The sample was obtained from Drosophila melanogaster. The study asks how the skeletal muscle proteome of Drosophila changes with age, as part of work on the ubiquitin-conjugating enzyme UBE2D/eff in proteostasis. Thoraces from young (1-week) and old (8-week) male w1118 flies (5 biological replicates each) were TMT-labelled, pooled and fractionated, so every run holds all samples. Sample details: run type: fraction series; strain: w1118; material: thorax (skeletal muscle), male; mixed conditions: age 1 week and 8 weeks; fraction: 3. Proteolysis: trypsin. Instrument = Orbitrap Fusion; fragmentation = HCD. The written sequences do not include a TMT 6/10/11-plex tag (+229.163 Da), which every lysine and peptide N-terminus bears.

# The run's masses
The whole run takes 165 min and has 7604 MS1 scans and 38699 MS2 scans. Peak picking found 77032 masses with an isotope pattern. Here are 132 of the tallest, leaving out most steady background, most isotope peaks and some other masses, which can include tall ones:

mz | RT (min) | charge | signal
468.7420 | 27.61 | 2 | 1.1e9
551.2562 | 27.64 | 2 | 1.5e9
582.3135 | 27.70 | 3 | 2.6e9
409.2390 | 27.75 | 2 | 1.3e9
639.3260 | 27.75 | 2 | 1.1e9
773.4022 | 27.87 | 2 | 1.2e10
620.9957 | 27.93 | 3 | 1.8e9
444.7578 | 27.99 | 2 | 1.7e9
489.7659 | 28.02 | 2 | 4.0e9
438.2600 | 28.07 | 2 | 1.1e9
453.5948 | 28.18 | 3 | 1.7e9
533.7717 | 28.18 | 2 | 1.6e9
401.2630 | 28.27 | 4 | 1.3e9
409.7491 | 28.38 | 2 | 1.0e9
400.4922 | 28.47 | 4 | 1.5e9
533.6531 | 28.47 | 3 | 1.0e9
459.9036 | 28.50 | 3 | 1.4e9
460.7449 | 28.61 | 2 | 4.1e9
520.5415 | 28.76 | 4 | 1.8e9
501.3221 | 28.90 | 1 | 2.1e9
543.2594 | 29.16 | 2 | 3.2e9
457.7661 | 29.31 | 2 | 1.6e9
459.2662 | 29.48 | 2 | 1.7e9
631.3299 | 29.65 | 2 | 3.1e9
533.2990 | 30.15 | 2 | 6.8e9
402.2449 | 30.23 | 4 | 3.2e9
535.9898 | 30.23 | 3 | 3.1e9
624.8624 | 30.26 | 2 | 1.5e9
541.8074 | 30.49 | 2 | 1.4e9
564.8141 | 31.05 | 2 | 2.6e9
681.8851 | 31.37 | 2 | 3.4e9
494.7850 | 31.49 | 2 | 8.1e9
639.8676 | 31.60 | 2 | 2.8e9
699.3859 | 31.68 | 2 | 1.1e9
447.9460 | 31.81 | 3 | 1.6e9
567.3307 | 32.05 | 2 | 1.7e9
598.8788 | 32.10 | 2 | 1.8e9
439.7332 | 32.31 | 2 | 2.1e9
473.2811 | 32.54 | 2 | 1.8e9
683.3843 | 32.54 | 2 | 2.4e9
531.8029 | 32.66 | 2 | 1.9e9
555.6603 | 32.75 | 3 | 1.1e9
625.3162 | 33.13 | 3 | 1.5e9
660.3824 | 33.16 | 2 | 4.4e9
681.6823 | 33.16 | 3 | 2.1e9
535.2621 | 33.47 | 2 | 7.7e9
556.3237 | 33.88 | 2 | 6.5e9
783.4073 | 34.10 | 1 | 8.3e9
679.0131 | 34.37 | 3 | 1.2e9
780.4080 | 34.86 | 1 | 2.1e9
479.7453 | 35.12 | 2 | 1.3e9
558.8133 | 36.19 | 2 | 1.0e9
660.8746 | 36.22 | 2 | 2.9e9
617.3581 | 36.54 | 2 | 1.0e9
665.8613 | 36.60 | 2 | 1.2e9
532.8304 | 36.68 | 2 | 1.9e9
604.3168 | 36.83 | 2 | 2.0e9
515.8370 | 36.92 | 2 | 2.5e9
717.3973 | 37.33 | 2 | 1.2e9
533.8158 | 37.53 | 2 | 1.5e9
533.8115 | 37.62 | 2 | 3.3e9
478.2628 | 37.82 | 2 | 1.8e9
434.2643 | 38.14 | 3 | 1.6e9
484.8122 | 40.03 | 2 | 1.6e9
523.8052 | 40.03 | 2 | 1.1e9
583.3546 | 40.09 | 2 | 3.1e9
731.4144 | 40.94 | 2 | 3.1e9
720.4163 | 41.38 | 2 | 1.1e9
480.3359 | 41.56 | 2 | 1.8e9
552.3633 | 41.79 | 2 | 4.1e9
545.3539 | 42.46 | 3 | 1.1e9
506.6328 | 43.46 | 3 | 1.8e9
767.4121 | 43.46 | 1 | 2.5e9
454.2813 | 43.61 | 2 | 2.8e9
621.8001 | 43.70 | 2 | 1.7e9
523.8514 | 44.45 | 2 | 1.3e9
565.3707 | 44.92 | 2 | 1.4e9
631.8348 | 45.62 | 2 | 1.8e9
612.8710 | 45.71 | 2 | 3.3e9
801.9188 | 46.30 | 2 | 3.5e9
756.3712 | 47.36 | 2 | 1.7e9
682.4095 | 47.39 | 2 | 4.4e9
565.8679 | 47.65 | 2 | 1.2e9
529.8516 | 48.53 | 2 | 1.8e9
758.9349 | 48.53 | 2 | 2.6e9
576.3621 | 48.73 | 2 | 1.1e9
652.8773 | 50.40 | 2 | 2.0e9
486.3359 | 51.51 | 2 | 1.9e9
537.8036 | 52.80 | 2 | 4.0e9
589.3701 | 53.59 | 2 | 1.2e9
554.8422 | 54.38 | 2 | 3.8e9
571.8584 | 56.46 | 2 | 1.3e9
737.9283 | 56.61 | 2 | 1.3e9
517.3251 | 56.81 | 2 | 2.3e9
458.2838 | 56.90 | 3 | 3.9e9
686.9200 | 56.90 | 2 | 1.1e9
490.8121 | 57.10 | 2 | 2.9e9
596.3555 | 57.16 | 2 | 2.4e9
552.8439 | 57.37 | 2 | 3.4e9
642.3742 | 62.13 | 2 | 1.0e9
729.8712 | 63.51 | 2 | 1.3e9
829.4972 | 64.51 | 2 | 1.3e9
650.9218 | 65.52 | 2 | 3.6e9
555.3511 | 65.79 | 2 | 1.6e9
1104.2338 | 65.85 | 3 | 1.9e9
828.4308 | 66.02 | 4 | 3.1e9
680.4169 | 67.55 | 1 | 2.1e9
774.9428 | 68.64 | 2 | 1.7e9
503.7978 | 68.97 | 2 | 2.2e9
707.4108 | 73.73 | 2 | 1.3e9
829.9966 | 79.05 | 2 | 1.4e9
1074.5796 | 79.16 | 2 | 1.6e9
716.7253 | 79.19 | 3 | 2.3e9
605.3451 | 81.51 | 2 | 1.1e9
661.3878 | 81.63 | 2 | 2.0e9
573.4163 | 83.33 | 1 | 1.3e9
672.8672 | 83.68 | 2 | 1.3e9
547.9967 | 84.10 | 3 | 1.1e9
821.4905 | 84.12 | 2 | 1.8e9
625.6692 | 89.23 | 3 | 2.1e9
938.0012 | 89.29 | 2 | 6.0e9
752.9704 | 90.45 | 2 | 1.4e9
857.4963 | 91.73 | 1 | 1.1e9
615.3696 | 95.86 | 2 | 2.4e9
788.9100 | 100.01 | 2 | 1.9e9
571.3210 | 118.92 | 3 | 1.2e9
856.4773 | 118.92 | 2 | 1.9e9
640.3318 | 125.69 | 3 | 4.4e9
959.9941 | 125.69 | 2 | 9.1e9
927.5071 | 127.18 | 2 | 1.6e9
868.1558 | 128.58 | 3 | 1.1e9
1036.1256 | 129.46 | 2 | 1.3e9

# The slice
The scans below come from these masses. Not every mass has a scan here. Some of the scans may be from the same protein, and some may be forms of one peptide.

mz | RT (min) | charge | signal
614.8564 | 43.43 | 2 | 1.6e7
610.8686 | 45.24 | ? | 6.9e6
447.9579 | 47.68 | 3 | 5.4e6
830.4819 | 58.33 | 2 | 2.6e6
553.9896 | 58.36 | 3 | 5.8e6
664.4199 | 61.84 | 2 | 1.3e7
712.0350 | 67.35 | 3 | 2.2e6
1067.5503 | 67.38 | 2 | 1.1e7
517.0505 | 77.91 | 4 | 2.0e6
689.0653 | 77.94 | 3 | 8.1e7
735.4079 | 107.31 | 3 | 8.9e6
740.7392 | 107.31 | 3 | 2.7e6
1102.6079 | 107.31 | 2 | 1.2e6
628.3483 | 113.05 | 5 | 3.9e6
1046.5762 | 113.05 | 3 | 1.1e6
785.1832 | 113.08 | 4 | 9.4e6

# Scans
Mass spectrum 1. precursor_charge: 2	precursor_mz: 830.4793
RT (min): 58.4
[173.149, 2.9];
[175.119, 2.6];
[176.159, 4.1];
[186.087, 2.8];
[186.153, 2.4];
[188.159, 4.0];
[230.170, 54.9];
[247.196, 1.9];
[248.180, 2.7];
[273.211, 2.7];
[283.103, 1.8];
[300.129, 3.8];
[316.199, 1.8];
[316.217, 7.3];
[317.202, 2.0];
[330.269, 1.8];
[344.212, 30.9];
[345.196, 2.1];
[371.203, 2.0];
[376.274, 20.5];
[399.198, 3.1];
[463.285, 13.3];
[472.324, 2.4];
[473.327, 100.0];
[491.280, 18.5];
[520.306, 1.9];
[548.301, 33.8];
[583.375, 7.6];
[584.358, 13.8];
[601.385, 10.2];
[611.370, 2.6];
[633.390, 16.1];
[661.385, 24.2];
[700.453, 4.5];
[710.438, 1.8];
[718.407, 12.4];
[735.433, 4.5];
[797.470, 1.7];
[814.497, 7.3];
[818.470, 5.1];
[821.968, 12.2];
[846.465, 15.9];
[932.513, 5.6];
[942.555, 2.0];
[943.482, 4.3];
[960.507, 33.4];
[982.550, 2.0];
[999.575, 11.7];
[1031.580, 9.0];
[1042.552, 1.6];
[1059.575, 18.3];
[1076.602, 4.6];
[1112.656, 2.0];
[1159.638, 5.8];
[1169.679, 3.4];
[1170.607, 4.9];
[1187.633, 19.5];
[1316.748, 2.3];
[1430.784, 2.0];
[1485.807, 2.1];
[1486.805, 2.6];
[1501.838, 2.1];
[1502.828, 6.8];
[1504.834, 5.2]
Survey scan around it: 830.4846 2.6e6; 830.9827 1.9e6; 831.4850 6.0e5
Proposed peptide: NFGIGQNVQPK (very strong, 99%)
Source protein: Large ribosomal subunit protein eL8 (RpL7A, P46223)
Annotation: y1 at 376.274, y2 at 473.327, y3 at 601.385, y4 at 700.453, y5 at 814.497, y6 at 942.555, y7 at 999.575, y8 at 1112.656, y9 at 1169.679, y10 at 1316.748, b1 at 344.212, b2 at 491.280, b3 at 548.301, b4 at 661.385, b5 at 718.407, b6 at 846.465, b7 at 960.507, b8 at 1059.575, b9 at 1187.633, y3-H2O at 583.375, y3-NH3 at 584.358, y5-NH3 at 797.470, y7-NH3 at 982.550, b7-NH3 at 943.482, b8-NH3 at 1042.552, b9-NH3 at 1170.607, a1 at 316.217, a2 at 463.285, a3 at 520.306, a4 at 633.390, a6 at 818.470, a7 at 932.513, a8 at 1031.580, a9 at 1159.638, precursor-NH3++ at 821.968, internal-GQ at 186.087, internal-GQN at 300.129, internal-GQNV at 399.198, intact tag at 230.170

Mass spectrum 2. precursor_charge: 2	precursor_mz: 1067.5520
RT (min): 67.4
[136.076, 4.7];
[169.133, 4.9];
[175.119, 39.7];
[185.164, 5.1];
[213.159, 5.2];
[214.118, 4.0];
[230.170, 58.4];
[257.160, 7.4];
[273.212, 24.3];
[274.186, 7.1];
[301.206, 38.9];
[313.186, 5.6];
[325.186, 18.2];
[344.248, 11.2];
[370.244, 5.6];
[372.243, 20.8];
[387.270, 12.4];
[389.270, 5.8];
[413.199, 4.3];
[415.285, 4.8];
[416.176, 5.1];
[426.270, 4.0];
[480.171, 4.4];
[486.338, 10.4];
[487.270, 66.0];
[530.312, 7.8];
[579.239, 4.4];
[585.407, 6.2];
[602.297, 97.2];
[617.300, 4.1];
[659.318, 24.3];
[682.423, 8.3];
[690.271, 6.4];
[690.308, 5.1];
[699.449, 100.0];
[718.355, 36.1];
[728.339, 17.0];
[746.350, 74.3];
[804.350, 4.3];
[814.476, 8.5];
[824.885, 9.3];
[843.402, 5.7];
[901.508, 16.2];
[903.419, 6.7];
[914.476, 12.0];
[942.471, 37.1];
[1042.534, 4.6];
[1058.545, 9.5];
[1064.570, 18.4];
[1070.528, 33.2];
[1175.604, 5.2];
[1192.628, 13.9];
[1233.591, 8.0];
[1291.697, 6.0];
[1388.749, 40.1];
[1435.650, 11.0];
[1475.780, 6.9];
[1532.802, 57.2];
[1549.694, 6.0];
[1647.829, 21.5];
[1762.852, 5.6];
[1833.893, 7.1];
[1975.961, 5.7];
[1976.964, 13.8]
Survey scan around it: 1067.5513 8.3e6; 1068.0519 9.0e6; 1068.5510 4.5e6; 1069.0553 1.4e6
Proposed peptide: AADDGSPVQYSDNVVLVR (very strong, 99%)
Source protein: Ethanolamine kinase (eas, P54352)
Annotation: y1 at 175.119, y2 at 274.186, y3 at 387.270, y4 at 486.338, y5 at 585.407, y6 at 699.449, y7 at 814.476, y8 at 901.508, y9 at 1064.570, y10 at 1192.628, y11 at 1291.697, y12 at 1388.749, y13 at 1475.780, y14 at 1532.802, y15 at 1647.829, y16 at 1762.852, y17 at 1833.893, b1 at 301.206, b2 at 372.243, b3 at 487.270, b4 at 602.297, b5 at 659.318, b6 at 746.350, b7 at 843.402, b8 at 942.471, b9 at 1070.528, b10 at 1233.591, b12 at 1435.650, b13 at 1549.694, y2-NH3 at 257.160, y3-NH3 at 370.244, y6-NH3 at 682.423, y10-NH3 at 1175.604, b6-H2O at 728.339, a1 at 273.212, a2 at 344.248, a6 at 718.355, a8 at 914.476, a9 at 1042.534, precursor-H2O++ at 1058.545, internal-VL-CO at 185.164, internal-VL at 213.159, internal-NV at 214.118, internal-NVV at 313.186, internal-PVQ at 325.186, internal-SDNV at 416.176, internal-NVVL at 426.270, internal-YSDN at 480.171, internal-PVQYSD at 690.308, imm Y at 136.076, intact tag at 230.170

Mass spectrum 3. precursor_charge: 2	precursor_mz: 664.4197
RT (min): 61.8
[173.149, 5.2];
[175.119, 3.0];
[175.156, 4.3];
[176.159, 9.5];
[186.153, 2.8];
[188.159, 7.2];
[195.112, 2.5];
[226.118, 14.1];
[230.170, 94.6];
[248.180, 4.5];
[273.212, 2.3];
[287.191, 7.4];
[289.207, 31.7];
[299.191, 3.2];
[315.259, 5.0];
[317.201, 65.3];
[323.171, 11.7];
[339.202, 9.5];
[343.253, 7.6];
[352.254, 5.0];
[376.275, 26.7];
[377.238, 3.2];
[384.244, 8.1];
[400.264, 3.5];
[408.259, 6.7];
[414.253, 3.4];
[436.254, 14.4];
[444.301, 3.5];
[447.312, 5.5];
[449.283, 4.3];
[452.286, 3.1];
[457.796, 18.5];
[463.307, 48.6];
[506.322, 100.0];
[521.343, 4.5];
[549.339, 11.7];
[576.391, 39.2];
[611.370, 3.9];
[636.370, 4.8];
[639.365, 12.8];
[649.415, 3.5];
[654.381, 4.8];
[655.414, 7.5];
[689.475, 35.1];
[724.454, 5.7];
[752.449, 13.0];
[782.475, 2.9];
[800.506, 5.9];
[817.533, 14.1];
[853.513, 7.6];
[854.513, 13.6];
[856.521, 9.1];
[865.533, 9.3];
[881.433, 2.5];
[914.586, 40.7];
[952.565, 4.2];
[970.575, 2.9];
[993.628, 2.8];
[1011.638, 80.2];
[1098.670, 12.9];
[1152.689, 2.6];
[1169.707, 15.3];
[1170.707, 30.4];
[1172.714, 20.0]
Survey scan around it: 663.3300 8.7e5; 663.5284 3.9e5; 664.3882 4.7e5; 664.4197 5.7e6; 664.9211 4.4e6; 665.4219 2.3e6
Proposed peptide: SPPQLLSK (very strong, 99%)
Source protein: Dihydropyrimidine dehydrogenase [NADP(+)] (su(r), Q4TWT4)
Annotation: y1 at 376.275, y2 at 463.307, y3 at 576.391, y4 at 689.475, y5 at 817.533, y6 at 914.586, y6++ at 457.796, y7 at 1011.638, y7++ at 506.322, b1 at 317.201, b2 at 414.253, b4 at 639.365, b5 at 752.449, b6 at 865.533, b7 at 952.565, y5-NH3 at 800.506, y5-H2O++ at 400.264, y6-NH3++ at 449.283, y7-H2O at 993.628, a1 at 289.207, a4 at 611.370, a5 at 724.454, precursor-H2O++ at 655.414, internal-PP at 195.112, internal-PQ at 226.118, internal-PPQ at 323.171, internal-PQL at 339.202, internal-PPQL at 436.254, internal-PQLL at 452.286, internal-PPQLL at 549.339, internal-PPQLLS at 636.370, intact tag at 230.170

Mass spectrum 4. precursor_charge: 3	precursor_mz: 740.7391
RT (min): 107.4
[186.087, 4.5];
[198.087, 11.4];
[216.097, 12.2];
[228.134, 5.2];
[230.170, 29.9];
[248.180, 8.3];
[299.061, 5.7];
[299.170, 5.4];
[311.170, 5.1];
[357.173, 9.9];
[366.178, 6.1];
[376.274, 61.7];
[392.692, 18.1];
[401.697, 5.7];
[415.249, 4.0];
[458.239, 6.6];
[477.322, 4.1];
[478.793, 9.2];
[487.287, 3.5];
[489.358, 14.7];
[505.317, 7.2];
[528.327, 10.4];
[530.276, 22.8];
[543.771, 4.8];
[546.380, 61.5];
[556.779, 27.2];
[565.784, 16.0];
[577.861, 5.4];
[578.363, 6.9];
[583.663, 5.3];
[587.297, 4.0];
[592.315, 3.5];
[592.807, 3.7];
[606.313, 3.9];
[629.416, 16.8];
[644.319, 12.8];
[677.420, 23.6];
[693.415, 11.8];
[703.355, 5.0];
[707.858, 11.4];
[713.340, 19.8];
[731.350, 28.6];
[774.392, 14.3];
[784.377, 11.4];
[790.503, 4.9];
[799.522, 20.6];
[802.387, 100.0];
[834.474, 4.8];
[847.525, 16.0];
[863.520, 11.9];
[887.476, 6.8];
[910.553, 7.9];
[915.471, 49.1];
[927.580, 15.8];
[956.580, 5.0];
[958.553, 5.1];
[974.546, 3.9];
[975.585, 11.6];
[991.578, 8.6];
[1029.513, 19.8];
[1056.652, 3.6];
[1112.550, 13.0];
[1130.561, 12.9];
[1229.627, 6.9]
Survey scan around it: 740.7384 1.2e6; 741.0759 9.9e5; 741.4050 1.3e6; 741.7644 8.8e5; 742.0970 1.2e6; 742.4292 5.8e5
Proposed peptide: GGADGGSAINTVQGLM[Oxidation]GLK (very strong, 99%)
Source protein: Dihydropyrimidine dehydrogenase [NADP(+)] (su(r), Q4TWT4)
Annotation: y1 at 376.274, y2 at 489.358, y3 at 546.380, y4 at 693.415, y6 at 863.520, y7 at 991.578, b3 at 415.249, b4 at 530.276, b5 at 587.297, b6 at 644.319, b7 at 731.350, b8 at 802.387, b9 at 915.471, b10 at 1029.513, b11 at 1130.561, b12 at 1229.627, y4-CH4SO at 629.416, y6-CH4SO at 799.522, y7-CH4SO at 927.580, y7-NH3 at 974.546, b7-H2O at 713.340, b8-H2O at 784.377, b11-H2O at 1112.550, a7 at 703.355, a8 at 774.392, a9 at 887.476, internal-QG at 186.087, internal-NT-H2O at 198.087, internal-NT at 216.097, internal-IN at 228.134, internal-AIN at 299.170, intact tag at 230.170

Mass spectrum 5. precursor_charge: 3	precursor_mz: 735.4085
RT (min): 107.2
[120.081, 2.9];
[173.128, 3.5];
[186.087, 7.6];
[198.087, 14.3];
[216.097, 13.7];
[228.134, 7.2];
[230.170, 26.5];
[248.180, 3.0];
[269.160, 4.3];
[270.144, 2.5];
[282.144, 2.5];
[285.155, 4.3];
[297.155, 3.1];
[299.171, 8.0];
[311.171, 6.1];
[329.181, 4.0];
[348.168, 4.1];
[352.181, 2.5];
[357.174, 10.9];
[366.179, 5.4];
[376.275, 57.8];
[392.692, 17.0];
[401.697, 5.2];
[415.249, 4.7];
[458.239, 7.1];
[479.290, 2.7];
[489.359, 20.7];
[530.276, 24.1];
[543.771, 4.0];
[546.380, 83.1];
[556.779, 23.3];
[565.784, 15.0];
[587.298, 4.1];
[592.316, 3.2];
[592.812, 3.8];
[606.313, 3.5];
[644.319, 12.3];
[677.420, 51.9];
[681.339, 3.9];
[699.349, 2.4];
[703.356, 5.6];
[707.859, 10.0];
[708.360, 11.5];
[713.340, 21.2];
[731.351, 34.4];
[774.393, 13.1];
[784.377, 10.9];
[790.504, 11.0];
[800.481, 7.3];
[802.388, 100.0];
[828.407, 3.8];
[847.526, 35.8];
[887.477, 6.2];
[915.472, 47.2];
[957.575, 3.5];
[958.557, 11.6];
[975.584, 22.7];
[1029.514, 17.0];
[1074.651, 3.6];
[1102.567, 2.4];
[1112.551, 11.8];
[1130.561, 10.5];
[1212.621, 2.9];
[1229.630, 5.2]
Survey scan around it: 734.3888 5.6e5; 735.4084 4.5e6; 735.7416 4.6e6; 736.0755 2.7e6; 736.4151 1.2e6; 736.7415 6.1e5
Relative to scan 4, the neutral mass is about 15.99 Da lighter. Recurring here: that scan's b8, b9, b10, b11, b12, y1, y2 and y3. Moved by the same mass: that scan's y4 to 677.420, y6 to 847.526, y7 to 975.584.
Proposed peptide: GGADGGSAINTVQGLMGLK (very strong, 99%)
Source protein: Dihydropyrimidine dehydrogenase [NADP(+)] (su(r), Q4TWT4)
Annotation: y1 at 376.275, y2 at 489.359, y3 at 546.380, y4 at 677.420, y5 at 790.504, y6 at 847.526, y7 at 975.584, y8 at 1074.651, b3 at 415.249, b4 at 530.276, b5 at 587.298, b6 at 644.319, b7 at 731.351, b8 at 802.388, b9 at 915.472, b10 at 1029.514, b11 at 1130.561, b12 at 1229.630, y7-NH3 at 958.557, b7-H2O at 713.340, b8-H2O at 784.377, b11-H2O at 1112.551, a7 at 703.356, a8 at 774.393, a9 at 887.477, a11 at 1102.567, internal-QG at 186.087, internal-NT-H2O at 198.087, internal-NT at 216.097, internal-IN at 228.134, internal-VQG at 285.155, internal-AIN at 299.171, internal-INT-H2O at 311.171, internal-INT at 329.181, intact tag at 230.170

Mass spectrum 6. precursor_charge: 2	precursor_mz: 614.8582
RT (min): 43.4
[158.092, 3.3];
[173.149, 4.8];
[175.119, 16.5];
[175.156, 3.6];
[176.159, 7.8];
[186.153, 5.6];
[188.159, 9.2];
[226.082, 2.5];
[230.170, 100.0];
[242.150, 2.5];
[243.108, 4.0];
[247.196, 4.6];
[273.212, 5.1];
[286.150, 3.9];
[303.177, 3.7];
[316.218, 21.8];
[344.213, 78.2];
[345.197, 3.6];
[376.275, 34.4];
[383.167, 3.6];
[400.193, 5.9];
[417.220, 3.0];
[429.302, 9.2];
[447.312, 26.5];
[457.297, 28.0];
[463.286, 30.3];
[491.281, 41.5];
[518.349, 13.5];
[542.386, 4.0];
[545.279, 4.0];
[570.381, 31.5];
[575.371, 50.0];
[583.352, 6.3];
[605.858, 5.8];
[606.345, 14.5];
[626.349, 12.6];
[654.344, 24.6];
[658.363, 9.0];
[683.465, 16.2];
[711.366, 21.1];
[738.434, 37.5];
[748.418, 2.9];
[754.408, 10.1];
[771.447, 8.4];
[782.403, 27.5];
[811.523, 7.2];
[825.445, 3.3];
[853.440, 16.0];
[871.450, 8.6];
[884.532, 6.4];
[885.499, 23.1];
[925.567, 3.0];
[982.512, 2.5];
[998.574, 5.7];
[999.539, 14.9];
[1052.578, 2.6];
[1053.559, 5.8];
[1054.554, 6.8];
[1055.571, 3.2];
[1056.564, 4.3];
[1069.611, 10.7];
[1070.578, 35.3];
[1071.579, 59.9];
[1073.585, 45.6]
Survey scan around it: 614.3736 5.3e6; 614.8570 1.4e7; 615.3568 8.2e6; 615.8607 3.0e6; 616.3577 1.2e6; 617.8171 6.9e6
Proposed peptide: NFYGAAK (very strong, 99%)
Source protein: Dihydropyrimidine dehydrogenase [NADP(+)] (su(r), Q4TWT4)
Annotation: y1 at 376.275, y2 at 447.312, y3 at 518.349, y4 at 575.371, y5 at 738.434, y6 at 885.499, b1 at 344.213, b2 at 491.281, b3 at 654.344, b4 at 711.366, b5 at 782.403, b6 at 853.440, y2-H2O at 429.302, a1 at 316.218, a2 at 463.286, a3 at 626.349, a5 at 754.408, a6 at 825.445, precursor-H2O++ at 605.858, precursor-NH3++ at 606.345, intact tag at 230.170
Apparently also in the isolation window: NLILQNQR/2 at m/z 614.37, with y1 at 175.119, y2 at 303.177, y3 at 417.220, b2 at 457.297, y4 at 545.279, b3 at 570.381, y5 at 658.363, b4 at 683.465, y6 at 771.447, b5 at 811.523, y7 at 884.532, b6 at 925.567

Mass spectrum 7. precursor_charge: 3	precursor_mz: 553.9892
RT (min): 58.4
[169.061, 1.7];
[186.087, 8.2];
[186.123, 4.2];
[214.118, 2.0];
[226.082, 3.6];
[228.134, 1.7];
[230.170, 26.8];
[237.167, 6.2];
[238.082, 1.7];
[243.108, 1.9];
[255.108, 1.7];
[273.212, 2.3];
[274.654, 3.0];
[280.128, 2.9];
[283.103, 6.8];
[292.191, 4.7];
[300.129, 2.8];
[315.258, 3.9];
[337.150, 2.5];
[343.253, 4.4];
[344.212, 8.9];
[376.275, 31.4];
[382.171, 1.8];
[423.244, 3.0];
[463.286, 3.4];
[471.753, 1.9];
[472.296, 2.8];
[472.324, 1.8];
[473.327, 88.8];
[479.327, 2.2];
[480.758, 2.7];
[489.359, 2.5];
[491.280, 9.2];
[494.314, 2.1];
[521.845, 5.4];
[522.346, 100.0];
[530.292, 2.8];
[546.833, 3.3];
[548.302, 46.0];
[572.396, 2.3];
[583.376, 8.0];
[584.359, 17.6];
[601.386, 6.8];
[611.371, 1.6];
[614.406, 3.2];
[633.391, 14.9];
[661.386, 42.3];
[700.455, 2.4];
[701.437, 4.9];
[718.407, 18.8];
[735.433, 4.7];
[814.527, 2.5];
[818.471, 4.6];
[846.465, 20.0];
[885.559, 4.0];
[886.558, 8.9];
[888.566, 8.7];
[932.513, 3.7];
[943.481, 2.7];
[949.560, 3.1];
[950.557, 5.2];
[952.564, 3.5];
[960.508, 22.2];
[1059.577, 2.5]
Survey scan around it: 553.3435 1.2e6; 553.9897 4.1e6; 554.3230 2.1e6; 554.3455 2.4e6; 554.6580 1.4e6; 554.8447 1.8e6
The same neutral mass as scan 1, in a different charge state and at about the same time. Shared peaks include scan 1's b5, b6, b7, b8, y1, y2, y3 and y4.
Proposed peptide: NFGIGQNVQPK (very strong, 99%)
Source protein: Large ribosomal subunit protein eL8 (RpL7A, P46223)
Annotation: y1 at 376.275, y2 at 473.327, y2++ at 237.167, y3 at 601.386, y4 at 700.455, b1 at 344.212, b2 at 491.280, b3 at 548.302, b4 at 661.386, b5 at 718.407, b6 at 846.465, b7 at 960.508, b8 at 1059.577, y3-H2O at 583.376, y3-NH3 at 584.359, b3-H2O at 530.292, b7-NH3 at 943.481, a2 at 463.286, a4 at 633.391, a6 at 818.471, a7 at 932.513, internal-GQ at 186.087, internal-NV-CO at 186.123, internal-NV at 214.118, internal-VQ at 228.134, internal-QN at 243.108, internal-GQN at 300.129, intact tag at 230.170

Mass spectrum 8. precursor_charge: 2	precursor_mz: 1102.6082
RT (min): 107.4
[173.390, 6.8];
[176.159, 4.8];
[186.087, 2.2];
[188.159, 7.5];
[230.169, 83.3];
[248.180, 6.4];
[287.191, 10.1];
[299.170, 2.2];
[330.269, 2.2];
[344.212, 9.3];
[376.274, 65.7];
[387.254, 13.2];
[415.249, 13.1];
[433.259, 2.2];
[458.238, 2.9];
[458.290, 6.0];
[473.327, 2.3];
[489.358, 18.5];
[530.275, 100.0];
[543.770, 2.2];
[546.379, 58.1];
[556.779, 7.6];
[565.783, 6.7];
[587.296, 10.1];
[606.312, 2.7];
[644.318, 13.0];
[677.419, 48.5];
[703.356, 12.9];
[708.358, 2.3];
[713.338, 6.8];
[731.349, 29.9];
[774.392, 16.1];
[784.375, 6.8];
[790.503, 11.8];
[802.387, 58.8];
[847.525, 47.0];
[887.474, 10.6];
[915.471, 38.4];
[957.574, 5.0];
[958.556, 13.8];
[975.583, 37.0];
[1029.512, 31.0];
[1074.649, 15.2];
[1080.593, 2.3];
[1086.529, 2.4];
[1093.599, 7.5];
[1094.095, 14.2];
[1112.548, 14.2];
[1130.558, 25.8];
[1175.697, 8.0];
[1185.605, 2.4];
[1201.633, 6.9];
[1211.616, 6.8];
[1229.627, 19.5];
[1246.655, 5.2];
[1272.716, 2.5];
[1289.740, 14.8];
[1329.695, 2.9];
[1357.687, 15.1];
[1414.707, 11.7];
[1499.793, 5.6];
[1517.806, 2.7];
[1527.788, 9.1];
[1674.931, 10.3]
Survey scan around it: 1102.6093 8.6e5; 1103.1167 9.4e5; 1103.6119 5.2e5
The same neutral mass as scan 5, at another charge and at about the same time. Shared peaks include scan 5's y1, y2, y3, y4, y5, y6, y7 and y8.
Proposed peptide: GGADGGSAINTVQGLMGLK (very strong, 99%)
Source protein: Dihydropyrimidine dehydrogenase [NADP(+)] (su(r), Q4TWT4)
Annotation: y1 at 376.274, y2 at 489.358, y3 at 546.379, y4 at 677.419, y5 at 790.503, y6 at 847.525, y7 at 975.583, y8 at 1074.649, y9 at 1175.697, y10 at 1289.740, y15 at 1674.931, b1 at 287.191, b2 at 344.212, b3 at 415.249, b4 at 530.275, b5 at 587.296, b6 at 644.318, b7 at 731.349, b8 at 802.387, b9 at 915.471, b10 at 1029.512, b11 at 1130.558, b12 at 1229.627, b13 at 1357.687, b14 at 1414.707, b15 at 1527.788, y7-NH3 at 958.556, y10-NH3 at 1272.716, b7-H2O at 713.338, b8-H2O at 784.375, b11-H2O at 1112.548, b12-H2O at 1211.616, a3 at 387.254, a7 at 703.356, a8 at 774.392, a9 at 887.474, a12 at 1201.633, a13 at 1329.695, a15 at 1499.793, precursor-H2O++ at 1093.599, precursor-NH3++ at 1094.095, internal-QG at 186.087, internal-AIN at 299.170, intact tag at 230.169

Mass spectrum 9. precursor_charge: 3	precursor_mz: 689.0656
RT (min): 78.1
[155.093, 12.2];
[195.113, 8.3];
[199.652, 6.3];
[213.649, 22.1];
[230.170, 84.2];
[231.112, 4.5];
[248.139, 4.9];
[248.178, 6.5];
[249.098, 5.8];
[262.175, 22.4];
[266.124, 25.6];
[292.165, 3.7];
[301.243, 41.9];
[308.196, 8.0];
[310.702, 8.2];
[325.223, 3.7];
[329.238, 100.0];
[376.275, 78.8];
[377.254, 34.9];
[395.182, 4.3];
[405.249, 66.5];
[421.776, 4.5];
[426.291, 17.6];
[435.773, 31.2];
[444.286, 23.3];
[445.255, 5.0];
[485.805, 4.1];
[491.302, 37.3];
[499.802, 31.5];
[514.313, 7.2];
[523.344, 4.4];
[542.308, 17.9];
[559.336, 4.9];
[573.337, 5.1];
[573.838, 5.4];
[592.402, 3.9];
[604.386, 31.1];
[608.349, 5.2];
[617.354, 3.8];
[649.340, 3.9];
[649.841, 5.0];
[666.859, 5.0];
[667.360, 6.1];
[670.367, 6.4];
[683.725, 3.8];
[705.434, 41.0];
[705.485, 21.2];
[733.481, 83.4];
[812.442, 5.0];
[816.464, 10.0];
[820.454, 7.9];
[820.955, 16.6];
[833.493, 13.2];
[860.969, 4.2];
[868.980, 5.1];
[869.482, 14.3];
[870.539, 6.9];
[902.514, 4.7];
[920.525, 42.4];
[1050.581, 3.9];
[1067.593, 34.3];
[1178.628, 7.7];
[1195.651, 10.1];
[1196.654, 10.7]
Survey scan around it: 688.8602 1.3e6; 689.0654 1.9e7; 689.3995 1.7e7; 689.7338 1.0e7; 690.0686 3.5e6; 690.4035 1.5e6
Proposed peptide: VPPPIHQFSQTLDK (very strong, 99%)
Source protein: Large ribosomal subunit protein eL8 (RpL7A, P46223)
Annotation: y1 at 376.275, y2 at 491.302, y3 at 604.386, y4 at 705.434, y5 at 833.493, y6 at 920.525, y7 at 1067.593, y8 at 1195.651, y9++ at 666.859, y12++ at 820.454, y13++ at 868.980, b1 at 329.238, b2 at 426.291, b3 at 523.344, b5 at 733.481, b6 at 870.539, b6++ at 435.773, b7++ at 499.802, b8++ at 573.337, y5-NH3 at 816.464, y6-H2O at 902.514, y8-NH3 at 1178.628, a1 at 301.243, a5 at 705.485, internal-PP at 195.113, internal-HQ at 266.124, internal-PPP at 292.165, internal-PPI at 308.196, internal-PPPI at 405.249, internal-PPIH at 445.255, internal-PPPIH at 542.308, internal-PPPIHQ at 670.367, intact tag at 230.170, b8++ isotope at 573.838, y9++ isotope at 667.360, y8 isotope at 1196.654

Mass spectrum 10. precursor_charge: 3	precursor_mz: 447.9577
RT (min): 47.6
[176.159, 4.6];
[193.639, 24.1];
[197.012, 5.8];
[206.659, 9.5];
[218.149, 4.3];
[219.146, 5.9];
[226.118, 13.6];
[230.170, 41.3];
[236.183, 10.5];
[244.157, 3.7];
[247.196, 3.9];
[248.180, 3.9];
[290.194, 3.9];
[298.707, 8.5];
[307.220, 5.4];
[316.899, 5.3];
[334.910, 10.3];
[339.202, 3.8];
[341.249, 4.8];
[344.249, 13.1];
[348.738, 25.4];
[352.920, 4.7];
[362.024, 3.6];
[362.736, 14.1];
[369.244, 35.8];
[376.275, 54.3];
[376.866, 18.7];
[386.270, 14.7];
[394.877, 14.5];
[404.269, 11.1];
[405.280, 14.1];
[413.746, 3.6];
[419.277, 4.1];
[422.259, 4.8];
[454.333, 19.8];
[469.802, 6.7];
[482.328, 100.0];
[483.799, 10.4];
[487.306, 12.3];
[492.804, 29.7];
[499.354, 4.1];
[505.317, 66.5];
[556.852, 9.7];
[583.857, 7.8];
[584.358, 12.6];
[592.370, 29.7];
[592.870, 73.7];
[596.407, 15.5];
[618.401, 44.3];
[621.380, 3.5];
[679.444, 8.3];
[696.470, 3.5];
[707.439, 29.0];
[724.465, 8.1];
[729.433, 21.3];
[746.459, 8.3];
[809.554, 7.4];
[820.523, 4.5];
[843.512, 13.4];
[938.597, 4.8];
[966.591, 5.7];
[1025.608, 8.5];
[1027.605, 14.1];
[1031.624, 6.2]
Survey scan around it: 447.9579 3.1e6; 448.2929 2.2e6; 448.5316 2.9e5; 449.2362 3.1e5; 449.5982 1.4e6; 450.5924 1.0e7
Proposed peptide: RLPQLEK (very strong, 99%)
Source protein: Uncharacterized protein (Dmel\CG32228, Q9VWA5)
Annotation: y1 at 376.275, y2 at 505.317, y3 at 618.401, y4 at 746.459, y5 at 843.512, y5++ at 422.259, b1 at 386.270, b1++ at 193.639, b2 at 499.354, b3 at 596.407, b3++ at 298.707, b4 at 724.465, b4++ at 362.736, b5++ at 419.277, b6 at 966.591, b6++ at 483.799, y2-H2O at 487.306, y2-H2O++ at 244.157, y4-NH3 at 729.433, y5-NH3++ at 413.746, b2-NH3 at 482.328, b3-NH3++ at 290.194, b4-NH3 at 707.439, b5-NH3 at 820.523, a4 at 696.470, a6 at 938.597, internal-PQ at 226.118, internal-LPQ at 339.202, intact tag at 230.170

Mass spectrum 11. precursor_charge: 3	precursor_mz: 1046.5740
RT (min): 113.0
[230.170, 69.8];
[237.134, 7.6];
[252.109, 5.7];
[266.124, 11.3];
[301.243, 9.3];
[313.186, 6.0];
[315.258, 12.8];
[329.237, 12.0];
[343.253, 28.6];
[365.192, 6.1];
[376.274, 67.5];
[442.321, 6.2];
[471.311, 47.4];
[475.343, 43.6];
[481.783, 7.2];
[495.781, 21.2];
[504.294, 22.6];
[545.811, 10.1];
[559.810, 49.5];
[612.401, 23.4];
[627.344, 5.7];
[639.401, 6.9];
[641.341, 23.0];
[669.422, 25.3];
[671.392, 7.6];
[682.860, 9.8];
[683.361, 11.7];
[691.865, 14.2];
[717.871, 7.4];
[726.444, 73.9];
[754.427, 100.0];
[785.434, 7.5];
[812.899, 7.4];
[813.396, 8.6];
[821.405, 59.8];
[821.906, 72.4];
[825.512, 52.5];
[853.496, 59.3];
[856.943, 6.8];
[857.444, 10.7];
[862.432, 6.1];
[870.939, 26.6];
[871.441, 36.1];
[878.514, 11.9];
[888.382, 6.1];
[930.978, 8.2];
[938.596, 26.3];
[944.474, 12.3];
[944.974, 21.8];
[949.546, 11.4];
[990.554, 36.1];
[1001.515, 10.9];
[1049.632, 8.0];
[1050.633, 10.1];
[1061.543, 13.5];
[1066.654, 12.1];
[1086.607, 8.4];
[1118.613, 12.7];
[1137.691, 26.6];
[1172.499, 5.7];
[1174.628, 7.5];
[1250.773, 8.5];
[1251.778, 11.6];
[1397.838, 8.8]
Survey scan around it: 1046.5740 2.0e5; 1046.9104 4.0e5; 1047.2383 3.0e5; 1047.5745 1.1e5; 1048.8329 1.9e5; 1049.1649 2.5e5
Proposed peptide: IQPADVHQYTSGDVFIAQLVGGHVK (very strong, 99%)
Source protein: LD35843p (Dmel\CG8187, Q7K1W5)
Annotation: y1 at 376.274, y2 at 475.343, y3 at 612.401, y4 at 669.422, y5 at 726.444, y6 at 825.512, y7 at 938.596, y8 at 1066.654, y9 at 1137.691, y10 at 1250.773, y11 at 1397.838, b1 at 343.253, b2 at 471.311, b4 at 639.401, b5 at 754.427, b6 at 853.496, b7 at 990.554, b7++ at 495.781, b8 at 1118.613, b8++ at 559.810, b9++ at 641.341, b10++ at 691.865, b13++ at 821.405, b14++ at 870.939, b15++ at 944.474, y8-NH3 at 1049.632, b10-H2O++ at 682.860, b13-NH3++ at 812.899, b14-NH3++ at 862.432, a1 at 315.258, internal-VH at 237.134, internal-GGH at 252.109, internal-HQ at 266.124, internal-IAQ at 313.186, internal-VHQ at 365.192, intact tag at 230.170, b10-H2O++ isotope at 683.361, b13-NH3++ isotope at 813.396, b13++ isotope at 821.906, b14++ isotope at 871.441, b15++ isotope at 944.974, y8-NH3 isotope at 1050.633, y10 isotope at 1251.778

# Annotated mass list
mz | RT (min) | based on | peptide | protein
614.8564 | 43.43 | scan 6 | NFYGAAK | su(r)
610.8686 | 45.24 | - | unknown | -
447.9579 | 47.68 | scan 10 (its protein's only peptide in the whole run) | RLPQLEK | Uncharacterized protein (Q9VWA5) (rests on one peptide)
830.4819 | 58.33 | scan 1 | NFGIGQNVQPK | RpL7A
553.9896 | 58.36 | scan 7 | NFGIGQNVQPK | RpL7A
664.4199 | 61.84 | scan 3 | SPPQLLSK | su(r)
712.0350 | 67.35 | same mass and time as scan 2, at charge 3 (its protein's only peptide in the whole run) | AADDGSPVQYSDNVVLVR | eas (rests on one peptide)
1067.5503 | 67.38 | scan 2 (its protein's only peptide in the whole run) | AADDGSPVQYSDNVVLVR | eas (rests on one peptide)
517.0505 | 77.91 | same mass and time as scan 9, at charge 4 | VPPPIHQFSQTLDK | RpL7A
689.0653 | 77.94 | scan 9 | VPPPIHQFSQTLDK | RpL7A
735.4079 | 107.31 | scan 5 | GGADGGSAINTVQGLMGLK | su(r)
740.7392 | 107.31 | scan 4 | GGADGGSAINTVQGLM[Oxidation]GLK | su(r)
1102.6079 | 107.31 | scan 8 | GGADGGSAINTVQGLMGLK | su(r)
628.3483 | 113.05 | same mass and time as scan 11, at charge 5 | IQPADVHQYTSGDVFIAQLVGGHVK | LD35843p (Q7K1W5)
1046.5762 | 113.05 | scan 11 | IQPADVHQYTSGDVFIAQLVGGHVK | LD35843p (Q7K1W5)
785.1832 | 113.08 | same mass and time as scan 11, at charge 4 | IQPADVHQYTSGDVFIAQLVGGHVK | LD35843p (Q7K1W5)

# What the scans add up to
- Scans 1, 7 and 9: 2 peptides of Large ribosomal subunit protein eL8 (RpL7A, P46223). These scans cover residues 43-53 and 81-94 of its 271 residues.
- Scans 3, 4, 5, 6 and 8: 3 peptides of Dihydropyrimidine dehydrogenase [NADP(+)] (su(r), Q4TWT4). These scans cover residues 2-9, 110-116 and 722-740 of its 1031 residues.